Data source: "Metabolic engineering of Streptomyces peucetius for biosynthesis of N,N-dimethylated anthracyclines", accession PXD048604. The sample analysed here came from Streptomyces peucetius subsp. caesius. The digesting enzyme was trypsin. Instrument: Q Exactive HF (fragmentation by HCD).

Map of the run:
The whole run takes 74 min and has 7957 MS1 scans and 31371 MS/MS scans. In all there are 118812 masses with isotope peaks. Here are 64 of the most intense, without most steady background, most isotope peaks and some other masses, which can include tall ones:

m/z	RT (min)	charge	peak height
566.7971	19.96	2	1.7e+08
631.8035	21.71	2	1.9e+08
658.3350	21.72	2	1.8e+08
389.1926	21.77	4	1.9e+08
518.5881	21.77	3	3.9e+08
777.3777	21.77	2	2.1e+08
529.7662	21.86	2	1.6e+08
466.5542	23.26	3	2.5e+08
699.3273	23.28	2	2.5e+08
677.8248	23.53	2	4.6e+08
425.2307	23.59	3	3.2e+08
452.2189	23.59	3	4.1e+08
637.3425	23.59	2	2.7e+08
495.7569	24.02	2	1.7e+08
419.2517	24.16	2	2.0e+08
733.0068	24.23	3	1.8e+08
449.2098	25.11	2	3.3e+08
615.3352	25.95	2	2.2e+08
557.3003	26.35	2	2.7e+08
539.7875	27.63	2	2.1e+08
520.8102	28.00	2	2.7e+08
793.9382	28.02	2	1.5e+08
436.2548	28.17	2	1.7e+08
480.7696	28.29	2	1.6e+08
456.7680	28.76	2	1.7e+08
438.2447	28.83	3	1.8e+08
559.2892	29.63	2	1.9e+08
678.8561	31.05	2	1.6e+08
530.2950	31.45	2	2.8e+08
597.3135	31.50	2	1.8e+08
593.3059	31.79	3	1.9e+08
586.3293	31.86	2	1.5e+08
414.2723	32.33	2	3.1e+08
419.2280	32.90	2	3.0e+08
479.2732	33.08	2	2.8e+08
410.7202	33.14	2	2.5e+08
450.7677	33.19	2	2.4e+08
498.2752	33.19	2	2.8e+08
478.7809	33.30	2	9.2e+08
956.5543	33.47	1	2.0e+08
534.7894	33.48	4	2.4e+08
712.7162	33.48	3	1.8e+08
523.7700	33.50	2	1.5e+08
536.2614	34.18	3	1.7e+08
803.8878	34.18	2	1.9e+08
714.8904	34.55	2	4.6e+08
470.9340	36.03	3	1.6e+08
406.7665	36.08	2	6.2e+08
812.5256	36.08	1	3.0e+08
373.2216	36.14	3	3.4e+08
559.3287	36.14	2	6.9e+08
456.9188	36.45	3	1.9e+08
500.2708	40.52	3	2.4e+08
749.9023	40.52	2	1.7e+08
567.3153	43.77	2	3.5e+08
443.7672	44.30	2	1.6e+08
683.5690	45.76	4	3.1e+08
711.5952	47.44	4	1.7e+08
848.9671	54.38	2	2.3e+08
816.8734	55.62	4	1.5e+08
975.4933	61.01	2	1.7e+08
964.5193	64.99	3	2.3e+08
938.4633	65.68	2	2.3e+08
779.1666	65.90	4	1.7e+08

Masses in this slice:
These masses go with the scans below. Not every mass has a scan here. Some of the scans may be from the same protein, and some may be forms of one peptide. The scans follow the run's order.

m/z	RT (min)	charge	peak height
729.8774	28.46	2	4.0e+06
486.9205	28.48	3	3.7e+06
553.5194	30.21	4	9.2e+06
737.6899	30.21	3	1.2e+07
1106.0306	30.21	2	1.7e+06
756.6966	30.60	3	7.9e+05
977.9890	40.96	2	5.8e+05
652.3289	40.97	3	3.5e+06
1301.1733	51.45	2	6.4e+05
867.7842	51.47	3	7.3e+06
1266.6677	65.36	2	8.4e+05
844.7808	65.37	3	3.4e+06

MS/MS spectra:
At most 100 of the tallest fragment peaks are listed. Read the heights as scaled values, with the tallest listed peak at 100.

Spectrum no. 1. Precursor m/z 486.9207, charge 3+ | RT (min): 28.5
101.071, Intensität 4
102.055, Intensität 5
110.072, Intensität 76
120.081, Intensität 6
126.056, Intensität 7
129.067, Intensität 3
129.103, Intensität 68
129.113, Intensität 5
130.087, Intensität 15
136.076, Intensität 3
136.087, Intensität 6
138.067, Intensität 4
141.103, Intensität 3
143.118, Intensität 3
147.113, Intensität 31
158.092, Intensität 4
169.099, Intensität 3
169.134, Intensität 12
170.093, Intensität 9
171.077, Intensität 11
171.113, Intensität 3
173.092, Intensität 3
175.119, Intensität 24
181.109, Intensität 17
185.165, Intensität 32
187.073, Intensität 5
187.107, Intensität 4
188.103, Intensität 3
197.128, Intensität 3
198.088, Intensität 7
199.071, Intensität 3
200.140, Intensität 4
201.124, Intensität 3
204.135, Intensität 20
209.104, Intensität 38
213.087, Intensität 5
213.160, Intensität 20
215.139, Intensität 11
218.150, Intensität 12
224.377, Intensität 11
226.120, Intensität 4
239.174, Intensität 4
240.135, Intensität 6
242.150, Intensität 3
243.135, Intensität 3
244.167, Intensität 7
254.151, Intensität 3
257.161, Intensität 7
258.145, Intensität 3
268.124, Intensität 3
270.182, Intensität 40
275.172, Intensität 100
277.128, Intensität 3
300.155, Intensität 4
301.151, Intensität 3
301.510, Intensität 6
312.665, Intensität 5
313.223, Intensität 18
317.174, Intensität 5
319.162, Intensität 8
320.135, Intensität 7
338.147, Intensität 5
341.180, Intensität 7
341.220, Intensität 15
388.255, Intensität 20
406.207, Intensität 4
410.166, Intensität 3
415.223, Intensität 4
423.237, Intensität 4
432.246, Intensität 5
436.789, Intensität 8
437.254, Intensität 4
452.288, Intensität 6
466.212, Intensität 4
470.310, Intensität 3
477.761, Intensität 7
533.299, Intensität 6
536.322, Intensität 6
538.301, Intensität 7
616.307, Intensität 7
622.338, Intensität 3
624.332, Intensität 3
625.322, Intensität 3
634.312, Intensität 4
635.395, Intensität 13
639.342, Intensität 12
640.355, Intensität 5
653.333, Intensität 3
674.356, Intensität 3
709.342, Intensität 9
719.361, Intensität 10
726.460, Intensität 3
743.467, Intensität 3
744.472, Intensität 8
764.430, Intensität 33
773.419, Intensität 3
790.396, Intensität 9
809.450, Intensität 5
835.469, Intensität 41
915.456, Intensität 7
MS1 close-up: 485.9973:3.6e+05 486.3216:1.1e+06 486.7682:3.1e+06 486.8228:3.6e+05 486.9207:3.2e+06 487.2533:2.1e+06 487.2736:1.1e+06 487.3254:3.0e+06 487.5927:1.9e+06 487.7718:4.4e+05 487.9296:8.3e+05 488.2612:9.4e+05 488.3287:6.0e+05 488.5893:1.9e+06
Assigned peaks:
| m/z | ion |
|---|---|
| 147.113 | y1 |
| 204.135 | y2 |
| 319.162 | y3 |
| 432.246 | y4 |
| 533.299 | y5 |
| 719.361 | y7 |
| 790.396 | y8 |
| 622.338 | y12++ |
| 129.103 | y1-H2O |
| 130.087 | y1-NH3 |
| 187.107 | y2-NH3 |
| 301.151 | y3-H2O |
| 415.223 | y4-NH3 |
| 258.145 | y5-H2O++ |
| 198.088 | b2-H2O |
| 199.071 | b2-NH3 |
| 410.166 | b4-H2O |
| 101.071 | a1 |
| 188.103 | a2 |
| 102.055 | Imm-E |
Sequence: QSPDKLAGETLDGK
Conf.: probable

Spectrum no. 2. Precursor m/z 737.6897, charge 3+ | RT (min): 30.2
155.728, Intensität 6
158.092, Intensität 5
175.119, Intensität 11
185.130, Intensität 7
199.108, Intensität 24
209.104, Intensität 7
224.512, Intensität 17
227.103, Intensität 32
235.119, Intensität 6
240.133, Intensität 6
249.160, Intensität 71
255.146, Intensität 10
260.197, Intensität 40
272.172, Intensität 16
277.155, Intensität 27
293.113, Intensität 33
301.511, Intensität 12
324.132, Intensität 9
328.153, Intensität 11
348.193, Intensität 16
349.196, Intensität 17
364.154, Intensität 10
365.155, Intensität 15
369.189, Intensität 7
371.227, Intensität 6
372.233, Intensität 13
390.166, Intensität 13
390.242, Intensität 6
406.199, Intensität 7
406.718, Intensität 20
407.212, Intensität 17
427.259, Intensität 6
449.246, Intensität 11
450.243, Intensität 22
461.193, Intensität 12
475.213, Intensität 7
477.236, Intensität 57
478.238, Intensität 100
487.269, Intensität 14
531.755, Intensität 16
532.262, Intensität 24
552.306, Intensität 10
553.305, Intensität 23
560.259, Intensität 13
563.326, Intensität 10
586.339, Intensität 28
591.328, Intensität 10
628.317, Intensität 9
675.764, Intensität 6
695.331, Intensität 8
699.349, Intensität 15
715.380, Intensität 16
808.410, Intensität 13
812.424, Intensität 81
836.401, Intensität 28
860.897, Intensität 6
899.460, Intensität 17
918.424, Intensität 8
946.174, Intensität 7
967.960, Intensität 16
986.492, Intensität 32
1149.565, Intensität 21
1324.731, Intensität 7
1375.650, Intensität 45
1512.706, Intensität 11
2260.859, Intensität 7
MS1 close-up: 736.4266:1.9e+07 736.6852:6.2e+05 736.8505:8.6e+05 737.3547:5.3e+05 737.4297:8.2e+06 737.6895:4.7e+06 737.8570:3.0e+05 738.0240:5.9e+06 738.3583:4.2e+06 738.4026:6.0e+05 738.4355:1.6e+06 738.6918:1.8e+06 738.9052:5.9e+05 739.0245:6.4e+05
Assigned peaks:
| m/z | ion |
|---|---|
| 175.119 | y1 |
| 272.172 | y2 |
| 487.269 | y4 |
| 586.339 | y5 |
| 715.380 | y6 |
| 812.424 | y7 |
| 406.718 | y7++ |
| 899.460 | y8 |
| 986.492 | y9 |
| 1149.565 | y10 |
| 1375.650 | y12 |
| 1512.706 | y13 |
| 860.897 | y15++ |
| 918.424 | y16++ |
| 967.960 | y17++ |
| 277.155 | b2 |
| 628.317 | b5 |
| 699.349 | b6 |
| 836.401 | b7 |
| 531.755 | b9++ |
| 158.092 | y1-NH3 |
| 255.146 | y2-NH3 |
| 369.189 | y3-NH3 |
| 249.160 | a2 |
| 808.410 | a7 |
| 199.108 | int PE-CO |
| 209.104 | int HA |
| 227.103 | int PE |
| 235.119 | int HP |
| 293.113 | int EY |
| 324.132 | int DHA |
| 390.166 | int PEY |
| 461.193 | int DHAH |
Sequence: LYVDHAHPEYSSPEVTNPR
Conf.: confident

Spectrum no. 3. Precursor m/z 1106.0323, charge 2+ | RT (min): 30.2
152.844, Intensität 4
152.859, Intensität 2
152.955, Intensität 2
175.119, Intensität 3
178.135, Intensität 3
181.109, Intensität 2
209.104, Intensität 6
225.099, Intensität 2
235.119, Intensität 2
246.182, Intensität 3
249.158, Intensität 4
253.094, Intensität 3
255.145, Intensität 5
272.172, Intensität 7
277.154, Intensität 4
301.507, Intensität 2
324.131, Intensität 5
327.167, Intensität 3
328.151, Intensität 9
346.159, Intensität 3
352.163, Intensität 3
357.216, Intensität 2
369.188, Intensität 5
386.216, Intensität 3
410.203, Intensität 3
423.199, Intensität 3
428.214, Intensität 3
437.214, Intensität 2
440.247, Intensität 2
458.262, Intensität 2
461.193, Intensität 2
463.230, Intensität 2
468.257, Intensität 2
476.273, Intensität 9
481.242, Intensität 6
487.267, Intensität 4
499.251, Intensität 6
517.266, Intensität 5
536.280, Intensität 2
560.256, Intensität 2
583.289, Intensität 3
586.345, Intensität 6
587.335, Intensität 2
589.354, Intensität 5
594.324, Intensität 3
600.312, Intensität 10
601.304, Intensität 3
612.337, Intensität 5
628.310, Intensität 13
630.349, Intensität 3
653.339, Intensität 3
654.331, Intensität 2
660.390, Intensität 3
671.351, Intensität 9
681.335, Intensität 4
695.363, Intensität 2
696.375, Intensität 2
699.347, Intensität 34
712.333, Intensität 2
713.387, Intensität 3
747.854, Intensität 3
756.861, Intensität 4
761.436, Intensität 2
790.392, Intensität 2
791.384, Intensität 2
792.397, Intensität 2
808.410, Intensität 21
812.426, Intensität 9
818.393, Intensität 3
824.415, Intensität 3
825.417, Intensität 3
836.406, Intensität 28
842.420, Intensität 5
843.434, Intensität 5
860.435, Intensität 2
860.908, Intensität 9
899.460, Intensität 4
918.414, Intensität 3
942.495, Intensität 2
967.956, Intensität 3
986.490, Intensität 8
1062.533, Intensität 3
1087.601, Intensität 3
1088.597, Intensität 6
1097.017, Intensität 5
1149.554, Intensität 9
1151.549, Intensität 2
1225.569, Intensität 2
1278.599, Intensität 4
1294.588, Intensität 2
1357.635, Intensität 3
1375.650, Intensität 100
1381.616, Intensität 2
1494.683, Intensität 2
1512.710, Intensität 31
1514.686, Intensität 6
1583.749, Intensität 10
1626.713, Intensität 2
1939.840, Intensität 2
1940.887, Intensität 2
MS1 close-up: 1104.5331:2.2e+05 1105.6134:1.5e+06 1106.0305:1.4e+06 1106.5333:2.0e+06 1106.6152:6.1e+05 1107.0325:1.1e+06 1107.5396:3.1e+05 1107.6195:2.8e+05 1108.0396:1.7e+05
The same neutral mass as scan 2, at another charge and at about the same time. The peaks in common include that scan's y8, y9, y10, y12, y13, y15++, y16++ and y17++.
Assigned peaks:
| m/z | ion |
|---|---|
| 175.119 | y1 |
| 272.172 | y2 |
| 386.216 | y3 |
| 487.267 | y4 |
| 812.426 | y7 |
| 899.460 | y8 |
| 986.490 | y9 |
| 1149.554 | y10 |
| 1278.599 | y11 |
| 1375.650 | y12 |
| 1512.710 | y13 |
| 756.861 | y13++ |
| 1583.749 | y14 |
| 860.908 | y15++ |
| 918.414 | y16++ |
| 967.956 | y17++ |
| 277.154 | b2 |
| 628.310 | b5 |
| 699.347 | b6 |
| 836.406 | b7 |
| 1225.569 | b10 |
| 255.145 | y2-NH3 |
| 369.188 | y3-NH3 |
| 1357.635 | y12-H2O |
| 747.854 | y13-H2O++ |
| 681.335 | b6-H2O |
| 818.393 | b7-H2O |
| 1294.588 | b11-H2O |
| 1381.616 | b12-H2O |
| 249.158 | a2 |
| 600.312 | a5 |
| 671.351 | a6 |
| 808.410 | a7 |
| 1097.017 | p-H2O++ |
| 181.109 | int HA-CO |
| 209.104 | int HA |
| 225.099 | int DH-CO |
| 235.119 | int HP |
| 253.094 | int DH |
| 324.131 | int DHA |
| 352.163 | int VDH |
| 423.199 | int VDHA |
| 461.193 | int DHAH |
Sequence: LYVDHAHPEYSSPEVTNPR
Conf.: confident

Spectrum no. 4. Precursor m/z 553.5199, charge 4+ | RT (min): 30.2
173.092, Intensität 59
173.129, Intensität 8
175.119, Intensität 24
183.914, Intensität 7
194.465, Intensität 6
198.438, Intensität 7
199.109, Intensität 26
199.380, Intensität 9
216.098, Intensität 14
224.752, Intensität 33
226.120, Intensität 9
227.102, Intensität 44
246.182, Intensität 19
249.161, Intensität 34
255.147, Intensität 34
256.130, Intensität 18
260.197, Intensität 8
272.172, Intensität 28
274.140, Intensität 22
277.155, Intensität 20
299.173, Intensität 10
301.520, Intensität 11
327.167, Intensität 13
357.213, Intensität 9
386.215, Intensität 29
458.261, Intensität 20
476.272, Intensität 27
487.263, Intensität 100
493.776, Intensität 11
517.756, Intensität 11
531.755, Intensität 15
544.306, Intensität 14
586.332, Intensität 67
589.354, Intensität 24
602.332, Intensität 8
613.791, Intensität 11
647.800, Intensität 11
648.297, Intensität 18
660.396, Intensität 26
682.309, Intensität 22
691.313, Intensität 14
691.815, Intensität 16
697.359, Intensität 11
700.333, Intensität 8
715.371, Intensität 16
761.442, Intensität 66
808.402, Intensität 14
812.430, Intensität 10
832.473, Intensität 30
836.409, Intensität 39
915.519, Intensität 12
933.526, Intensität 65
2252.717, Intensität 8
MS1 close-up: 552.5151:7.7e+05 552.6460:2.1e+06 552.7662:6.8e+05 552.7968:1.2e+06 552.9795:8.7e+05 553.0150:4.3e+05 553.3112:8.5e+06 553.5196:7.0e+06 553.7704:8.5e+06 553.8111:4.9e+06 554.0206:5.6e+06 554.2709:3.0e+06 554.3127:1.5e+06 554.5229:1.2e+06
Same neutral mass as scan 3, in a different charge state and at about the same time. Shared peaks include scan 3's b2, b7, y1, y2, y3, y4 and y7.
Assigned peaks:
| m/z | ion |
|---|---|
| 175.119 | y1 |
| 272.172 | y2 |
| 386.215 | y3 |
| 487.263 | y4 |
| 586.332 | y5 |
| 715.371 | y6 |
| 812.430 | y7 |
| 277.155 | b2 |
| 836.409 | b7 |
| 531.755 | b9++ |
| 255.147 | y2-NH3 |
| 697.359 | y6-H2O |
| 647.800 | b11-H2O++ |
| 691.313 | b12-H2O++ |
| 249.161 | a2 |
| 691.815 | b12-H2O++ M+1 |
Sequence: LYVDHAHPEYSSPEVTNPR
Conf.: confident

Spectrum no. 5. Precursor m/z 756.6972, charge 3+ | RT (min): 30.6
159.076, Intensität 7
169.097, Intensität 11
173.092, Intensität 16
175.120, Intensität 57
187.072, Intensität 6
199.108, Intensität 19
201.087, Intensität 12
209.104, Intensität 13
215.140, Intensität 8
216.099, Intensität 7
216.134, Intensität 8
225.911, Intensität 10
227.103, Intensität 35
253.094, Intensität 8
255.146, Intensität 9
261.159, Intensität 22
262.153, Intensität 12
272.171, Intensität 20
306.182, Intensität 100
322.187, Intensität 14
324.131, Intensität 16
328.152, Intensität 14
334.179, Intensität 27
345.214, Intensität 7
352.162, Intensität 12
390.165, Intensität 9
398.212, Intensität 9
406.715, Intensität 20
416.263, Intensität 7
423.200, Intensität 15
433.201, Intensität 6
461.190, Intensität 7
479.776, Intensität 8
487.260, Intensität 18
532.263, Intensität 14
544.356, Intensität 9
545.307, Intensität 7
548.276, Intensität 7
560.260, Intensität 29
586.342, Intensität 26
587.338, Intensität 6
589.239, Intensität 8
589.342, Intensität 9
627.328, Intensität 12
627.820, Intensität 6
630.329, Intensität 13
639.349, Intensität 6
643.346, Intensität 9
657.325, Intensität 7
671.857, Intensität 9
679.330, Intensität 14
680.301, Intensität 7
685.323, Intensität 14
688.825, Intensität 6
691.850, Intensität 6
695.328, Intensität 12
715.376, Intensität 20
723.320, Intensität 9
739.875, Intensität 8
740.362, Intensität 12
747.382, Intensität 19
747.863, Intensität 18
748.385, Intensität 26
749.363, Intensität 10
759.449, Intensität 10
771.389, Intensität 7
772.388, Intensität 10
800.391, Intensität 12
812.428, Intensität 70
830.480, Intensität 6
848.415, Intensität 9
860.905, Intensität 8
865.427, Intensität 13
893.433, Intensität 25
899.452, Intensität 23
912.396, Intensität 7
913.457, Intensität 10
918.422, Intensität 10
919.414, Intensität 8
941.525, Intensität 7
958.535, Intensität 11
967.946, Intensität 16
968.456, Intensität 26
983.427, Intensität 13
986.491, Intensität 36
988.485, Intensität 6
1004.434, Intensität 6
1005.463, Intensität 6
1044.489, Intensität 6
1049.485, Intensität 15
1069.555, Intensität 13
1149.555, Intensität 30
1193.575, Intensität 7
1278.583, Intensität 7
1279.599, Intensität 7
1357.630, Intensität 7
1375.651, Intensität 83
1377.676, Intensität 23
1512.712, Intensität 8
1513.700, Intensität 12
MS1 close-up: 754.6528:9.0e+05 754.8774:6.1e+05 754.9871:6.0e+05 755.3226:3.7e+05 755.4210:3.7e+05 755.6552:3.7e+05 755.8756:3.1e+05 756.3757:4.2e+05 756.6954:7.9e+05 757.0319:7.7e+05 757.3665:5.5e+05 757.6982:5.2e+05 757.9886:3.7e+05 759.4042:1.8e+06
Compared with scan 4, this peptide measures about 57.02 Da heavier. Shared peaks include that scan's y1, y2, y4, y5, y6 and y7. Moved by the same mass, divided by the ion's charge: scan 4's b2 to 334.179, b7 to 893.433, b9++ to 560.260.
Assigned peaks:
| m/z | ion |
|---|---|
| 175.120 | y1 |
| 272.171 | y2 |
| 487.260 | y4 |
| 586.342 | y5 |
| 715.376 | y6 |
| 812.428 | y7 |
| 406.715 | y7++ |
| 899.452 | y8 |
| 986.491 | y9 |
| 1149.555 | y10 |
| 1278.583 | y11 |
| 1375.651 | y12 |
| 1512.712 | y13 |
| 860.905 | y15++ |
| 918.422 | y16++ |
| 967.946 | y17++ |
| 1049.485 | y18++ |
| 334.179 | b2 |
| 548.276 | b4 |
| 685.323 | b5 |
| 893.433 | b7 |
| 560.260 | b9++ |
| 255.146 | y2-NH3 |
| 1357.630 | y12-H2O |
| 679.330 | y12-H2O++ |
| 747.863 | y13-H2O++ |
| 306.182 | a2 |
| 865.427 | a7 |
| 199.108 | int PE-CO |
| 209.104 | int HA |
| 216.099 | int TN |
| 227.103 | int PE |
| 253.094 | int DH |
| 324.131 | int DHA |
| 352.162 | int VDH |
| 390.165 | int PEY |
| 423.200 | int VDHA |
| 461.190 | int DHAH |
| 968.456 | y17++ M+1 |
Sequence: (+57.02)-LYVDHAHPEYSSPEVTNPR
Conf.: probable

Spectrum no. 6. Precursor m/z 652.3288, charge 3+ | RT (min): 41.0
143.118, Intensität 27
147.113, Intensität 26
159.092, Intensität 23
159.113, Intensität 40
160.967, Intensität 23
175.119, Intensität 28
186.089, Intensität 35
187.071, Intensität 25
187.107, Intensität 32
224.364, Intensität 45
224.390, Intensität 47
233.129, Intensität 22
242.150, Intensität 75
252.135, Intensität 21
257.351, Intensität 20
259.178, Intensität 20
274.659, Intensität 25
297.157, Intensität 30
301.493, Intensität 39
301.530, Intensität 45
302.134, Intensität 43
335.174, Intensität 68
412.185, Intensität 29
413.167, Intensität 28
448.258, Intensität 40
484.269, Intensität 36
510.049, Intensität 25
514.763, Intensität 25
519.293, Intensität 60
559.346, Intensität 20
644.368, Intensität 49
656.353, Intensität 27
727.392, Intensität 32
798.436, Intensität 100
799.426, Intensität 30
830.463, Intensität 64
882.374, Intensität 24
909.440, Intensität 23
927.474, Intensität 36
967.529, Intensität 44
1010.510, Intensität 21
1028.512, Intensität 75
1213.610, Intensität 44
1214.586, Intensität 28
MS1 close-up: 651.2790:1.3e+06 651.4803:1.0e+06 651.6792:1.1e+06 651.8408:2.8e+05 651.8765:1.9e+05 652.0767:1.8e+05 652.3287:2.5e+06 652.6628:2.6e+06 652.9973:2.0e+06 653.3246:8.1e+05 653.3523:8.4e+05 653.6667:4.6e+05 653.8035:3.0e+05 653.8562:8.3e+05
Assigned peaks:
| m/z | ion |
|---|---|
| 147.113 | y1 |
| 335.174 | y3 |
| 448.258 | y4 |
| 519.293 | y5 |
| 656.353 | y6 |
| 727.392 | y7 |
| 798.436 | y8 |
| 927.474 | y9 |
| 514.763 | y10++ |
| 1213.610 | y12 |
| 242.150 | b3 |
| 1028.512 | b11 |
| 1010.510 | y10-H2O |
| 909.440 | b10-H2O |
| 159.113 | int SV-CO |
| 186.089 | int GQ |
| 187.071 | int DA |
| 187.107 | int SV |
| 302.134 | int SVD |
Sequence: AGIQSVDAGQTEAAHALGMK
Conf.: confident

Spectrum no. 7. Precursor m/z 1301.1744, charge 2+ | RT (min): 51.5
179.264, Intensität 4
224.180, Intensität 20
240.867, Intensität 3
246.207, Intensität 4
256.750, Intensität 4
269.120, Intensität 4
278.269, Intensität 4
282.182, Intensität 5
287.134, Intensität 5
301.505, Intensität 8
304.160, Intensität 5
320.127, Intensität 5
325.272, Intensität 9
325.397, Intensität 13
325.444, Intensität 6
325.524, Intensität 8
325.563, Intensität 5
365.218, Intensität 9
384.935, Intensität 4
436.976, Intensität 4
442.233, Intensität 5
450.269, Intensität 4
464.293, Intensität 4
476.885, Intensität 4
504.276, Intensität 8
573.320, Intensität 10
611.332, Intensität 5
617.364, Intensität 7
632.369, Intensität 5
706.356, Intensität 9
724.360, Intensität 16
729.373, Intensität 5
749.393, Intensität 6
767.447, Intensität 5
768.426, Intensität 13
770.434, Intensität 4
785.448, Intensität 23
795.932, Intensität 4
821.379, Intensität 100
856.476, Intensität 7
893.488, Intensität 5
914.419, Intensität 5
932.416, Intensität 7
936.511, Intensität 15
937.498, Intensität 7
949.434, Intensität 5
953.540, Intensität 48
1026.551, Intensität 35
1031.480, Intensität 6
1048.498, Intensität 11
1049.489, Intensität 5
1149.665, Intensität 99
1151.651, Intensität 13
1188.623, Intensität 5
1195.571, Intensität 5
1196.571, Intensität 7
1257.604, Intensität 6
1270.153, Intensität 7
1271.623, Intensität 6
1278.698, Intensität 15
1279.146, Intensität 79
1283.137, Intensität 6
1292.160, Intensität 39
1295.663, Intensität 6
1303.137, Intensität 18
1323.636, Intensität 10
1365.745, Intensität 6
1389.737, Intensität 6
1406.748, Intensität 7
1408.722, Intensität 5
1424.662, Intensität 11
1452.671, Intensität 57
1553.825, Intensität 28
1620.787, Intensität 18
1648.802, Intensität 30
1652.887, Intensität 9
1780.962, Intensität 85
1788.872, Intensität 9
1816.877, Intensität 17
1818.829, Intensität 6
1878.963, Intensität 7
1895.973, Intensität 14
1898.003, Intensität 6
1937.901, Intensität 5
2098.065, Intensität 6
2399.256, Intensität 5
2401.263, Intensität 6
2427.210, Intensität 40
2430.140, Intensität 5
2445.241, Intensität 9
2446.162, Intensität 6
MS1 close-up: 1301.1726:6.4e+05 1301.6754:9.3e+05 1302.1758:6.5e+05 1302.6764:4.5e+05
Assigned peaks:
| m/z | ion |
|---|---|
| 304.160 | y2 |
| 504.276 | y4 |
| 617.364 | y5 |
| 785.448 | y7 |
| 856.476 | y8 |
| 953.540 | y9 |
| 1149.665 | y11 |
| 1278.698 | y12 |
| 1406.748 | y13 |
| 1553.825 | y14 |
| 1652.887 | y15 |
| 1780.962 | y17 |
| 1895.973 | y18 |
| 1026.551 | y19++ |
| 706.356 | b6 |
| 821.379 | b7 |
| 949.434 | b9 |
| 1048.498 | b10 |
| 1195.571 | b11 |
| 1323.636 | b12 |
| 1452.671 | b13 |
| 1648.802 | b15 |
| 1816.877 | b17 |
| 2098.065 | b20 |
| 2427.210 | b23 |
| 287.134 | y2-NH3 |
| 767.447 | y7-H2O |
| 768.426 | y7-NH3 |
| 936.511 | y9-NH3 |
| 1389.737 | y13-NH3 |
| 1878.963 | y18-NH3 |
| 932.416 | b9-NH3 |
| 1031.480 | b10-NH3 |
| 1620.787 | a15 |
| 1292.160 | p-H2O++ |
| 282.182 | int PAL |
| 365.218 | int PVPA |
| 450.269 | int PAPAL |
| 1196.571 | b11 M+1 |
Sequence: TAFTERDGAVFQEPVPAPALTVER
Conf.: confident

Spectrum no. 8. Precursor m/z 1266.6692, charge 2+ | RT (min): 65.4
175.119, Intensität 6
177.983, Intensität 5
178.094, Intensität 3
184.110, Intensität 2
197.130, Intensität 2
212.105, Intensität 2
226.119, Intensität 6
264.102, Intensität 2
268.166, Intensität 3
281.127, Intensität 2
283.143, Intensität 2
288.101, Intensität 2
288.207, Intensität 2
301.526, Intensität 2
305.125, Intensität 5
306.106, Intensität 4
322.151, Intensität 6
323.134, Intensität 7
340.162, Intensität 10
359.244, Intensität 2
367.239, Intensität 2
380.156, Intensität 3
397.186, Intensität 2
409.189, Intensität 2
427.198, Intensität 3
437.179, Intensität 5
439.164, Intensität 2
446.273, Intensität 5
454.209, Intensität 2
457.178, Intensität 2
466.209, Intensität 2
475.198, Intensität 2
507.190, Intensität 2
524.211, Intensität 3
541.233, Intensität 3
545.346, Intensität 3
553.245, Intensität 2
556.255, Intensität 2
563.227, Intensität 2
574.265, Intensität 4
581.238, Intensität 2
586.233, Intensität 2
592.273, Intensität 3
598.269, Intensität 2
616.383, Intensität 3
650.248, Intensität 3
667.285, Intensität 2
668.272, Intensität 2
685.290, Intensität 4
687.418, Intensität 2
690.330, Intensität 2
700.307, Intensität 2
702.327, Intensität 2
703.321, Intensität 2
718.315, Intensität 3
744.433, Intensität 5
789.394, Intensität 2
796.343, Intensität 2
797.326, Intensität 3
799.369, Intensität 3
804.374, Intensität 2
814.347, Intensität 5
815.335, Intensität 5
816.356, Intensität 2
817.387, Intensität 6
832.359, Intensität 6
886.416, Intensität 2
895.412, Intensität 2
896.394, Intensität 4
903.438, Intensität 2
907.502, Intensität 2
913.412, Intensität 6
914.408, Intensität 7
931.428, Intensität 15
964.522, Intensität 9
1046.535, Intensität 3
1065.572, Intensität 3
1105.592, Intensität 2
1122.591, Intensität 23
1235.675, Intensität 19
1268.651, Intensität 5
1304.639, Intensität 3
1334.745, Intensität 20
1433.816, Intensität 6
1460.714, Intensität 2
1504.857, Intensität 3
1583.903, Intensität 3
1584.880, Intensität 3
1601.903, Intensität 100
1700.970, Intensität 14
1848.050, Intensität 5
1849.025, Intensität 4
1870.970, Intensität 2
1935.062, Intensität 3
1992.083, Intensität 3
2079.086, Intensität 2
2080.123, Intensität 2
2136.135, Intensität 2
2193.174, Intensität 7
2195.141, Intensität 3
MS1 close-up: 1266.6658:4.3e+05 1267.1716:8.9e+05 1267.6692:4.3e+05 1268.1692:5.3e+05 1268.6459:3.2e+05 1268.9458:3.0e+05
Assigned peaks:
| m/z | ion |
|---|---|
| 175.119 | y1 |
| 288.207 | y2 |
| 359.244 | y3 |
| 446.273 | y4 |
| 545.346 | y5 |
| 616.383 | y6 |
| 687.418 | y7 |
| 744.433 | y8 |
| 907.502 | y9 |
| 964.522 | y10 |
| 1065.572 | y11 |
| 1122.591 | y12 |
| 1235.675 | y13 |
| 1334.745 | y14 |
| 1433.816 | y15 |
| 1504.857 | y16 |
| 1601.903 | y17 |
| 1700.970 | y18 |
| 1848.050 | y19 |
| 1935.062 | y20 |
| 1992.083 | y21 |
| 2136.135 | y23 |
| 2193.174 | y24 |
| 212.105 | b2 |
| 340.162 | b3 |
| 397.186 | b4 |
| 454.209 | b5 |
| 541.233 | b6 |
| 598.269 | b7 |
| 685.290 | b8 |
| 832.359 | b9 |
| 931.428 | b10 |
| 1583.903 | y17-H2O |
| 1584.880 | y17-NH3 |
| 322.151 | b3-H2O |
| 323.134 | b3-NH3 |
| 380.156 | b4-NH3 |
| 437.179 | b5-NH3 |
| 524.211 | b6-NH3 |
| 581.238 | b7-NH3 |
| 667.285 | b8-H2O |
| 668.272 | b8-NH3 |
| 814.347 | b9-H2O |
| 815.335 | b9-NH3 |
| 913.412 | b10-H2O |
| 914.408 | b10-NH3 |
| 184.110 | a2 |
| 903.438 | a10 |
| 197.130 | int VP |
| 226.119 | int PQ |
| 268.166 | int VPA |
| 283.143 | int PQG |
| 427.198 | int PQGGS |
Sequence: NPQGGSGSFVPAVVIGTGYGAAVSALR
Conf.: confident

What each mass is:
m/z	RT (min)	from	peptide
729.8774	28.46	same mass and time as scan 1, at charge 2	QSPDKLAGETLDGK
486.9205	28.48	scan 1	QSPDKLAGETLDGK
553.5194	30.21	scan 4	LYVDHAHPEYSSPEVTNPR
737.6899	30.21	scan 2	LYVDHAHPEYSSPEVTNPR
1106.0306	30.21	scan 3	LYVDHAHPEYSSPEVTNPR
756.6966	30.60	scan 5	(+57.02)-LYVDHAHPEYSSPEVTNPR
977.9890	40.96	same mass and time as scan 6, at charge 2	AGIQSVDAGQTEAAHALGMK
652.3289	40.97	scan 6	AGIQSVDAGQTEAAHALGMK
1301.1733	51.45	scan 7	TAFTERDGAVFQEPVPAPALTVER
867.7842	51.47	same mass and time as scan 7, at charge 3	TAFTERDGAVFQEPVPAPALTVER
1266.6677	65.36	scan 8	NPQGGSGSFVPAVVIGTGYGAAVSALR
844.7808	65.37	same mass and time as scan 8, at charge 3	NPQGGSGSFVPAVVIGTGYGAAVSALR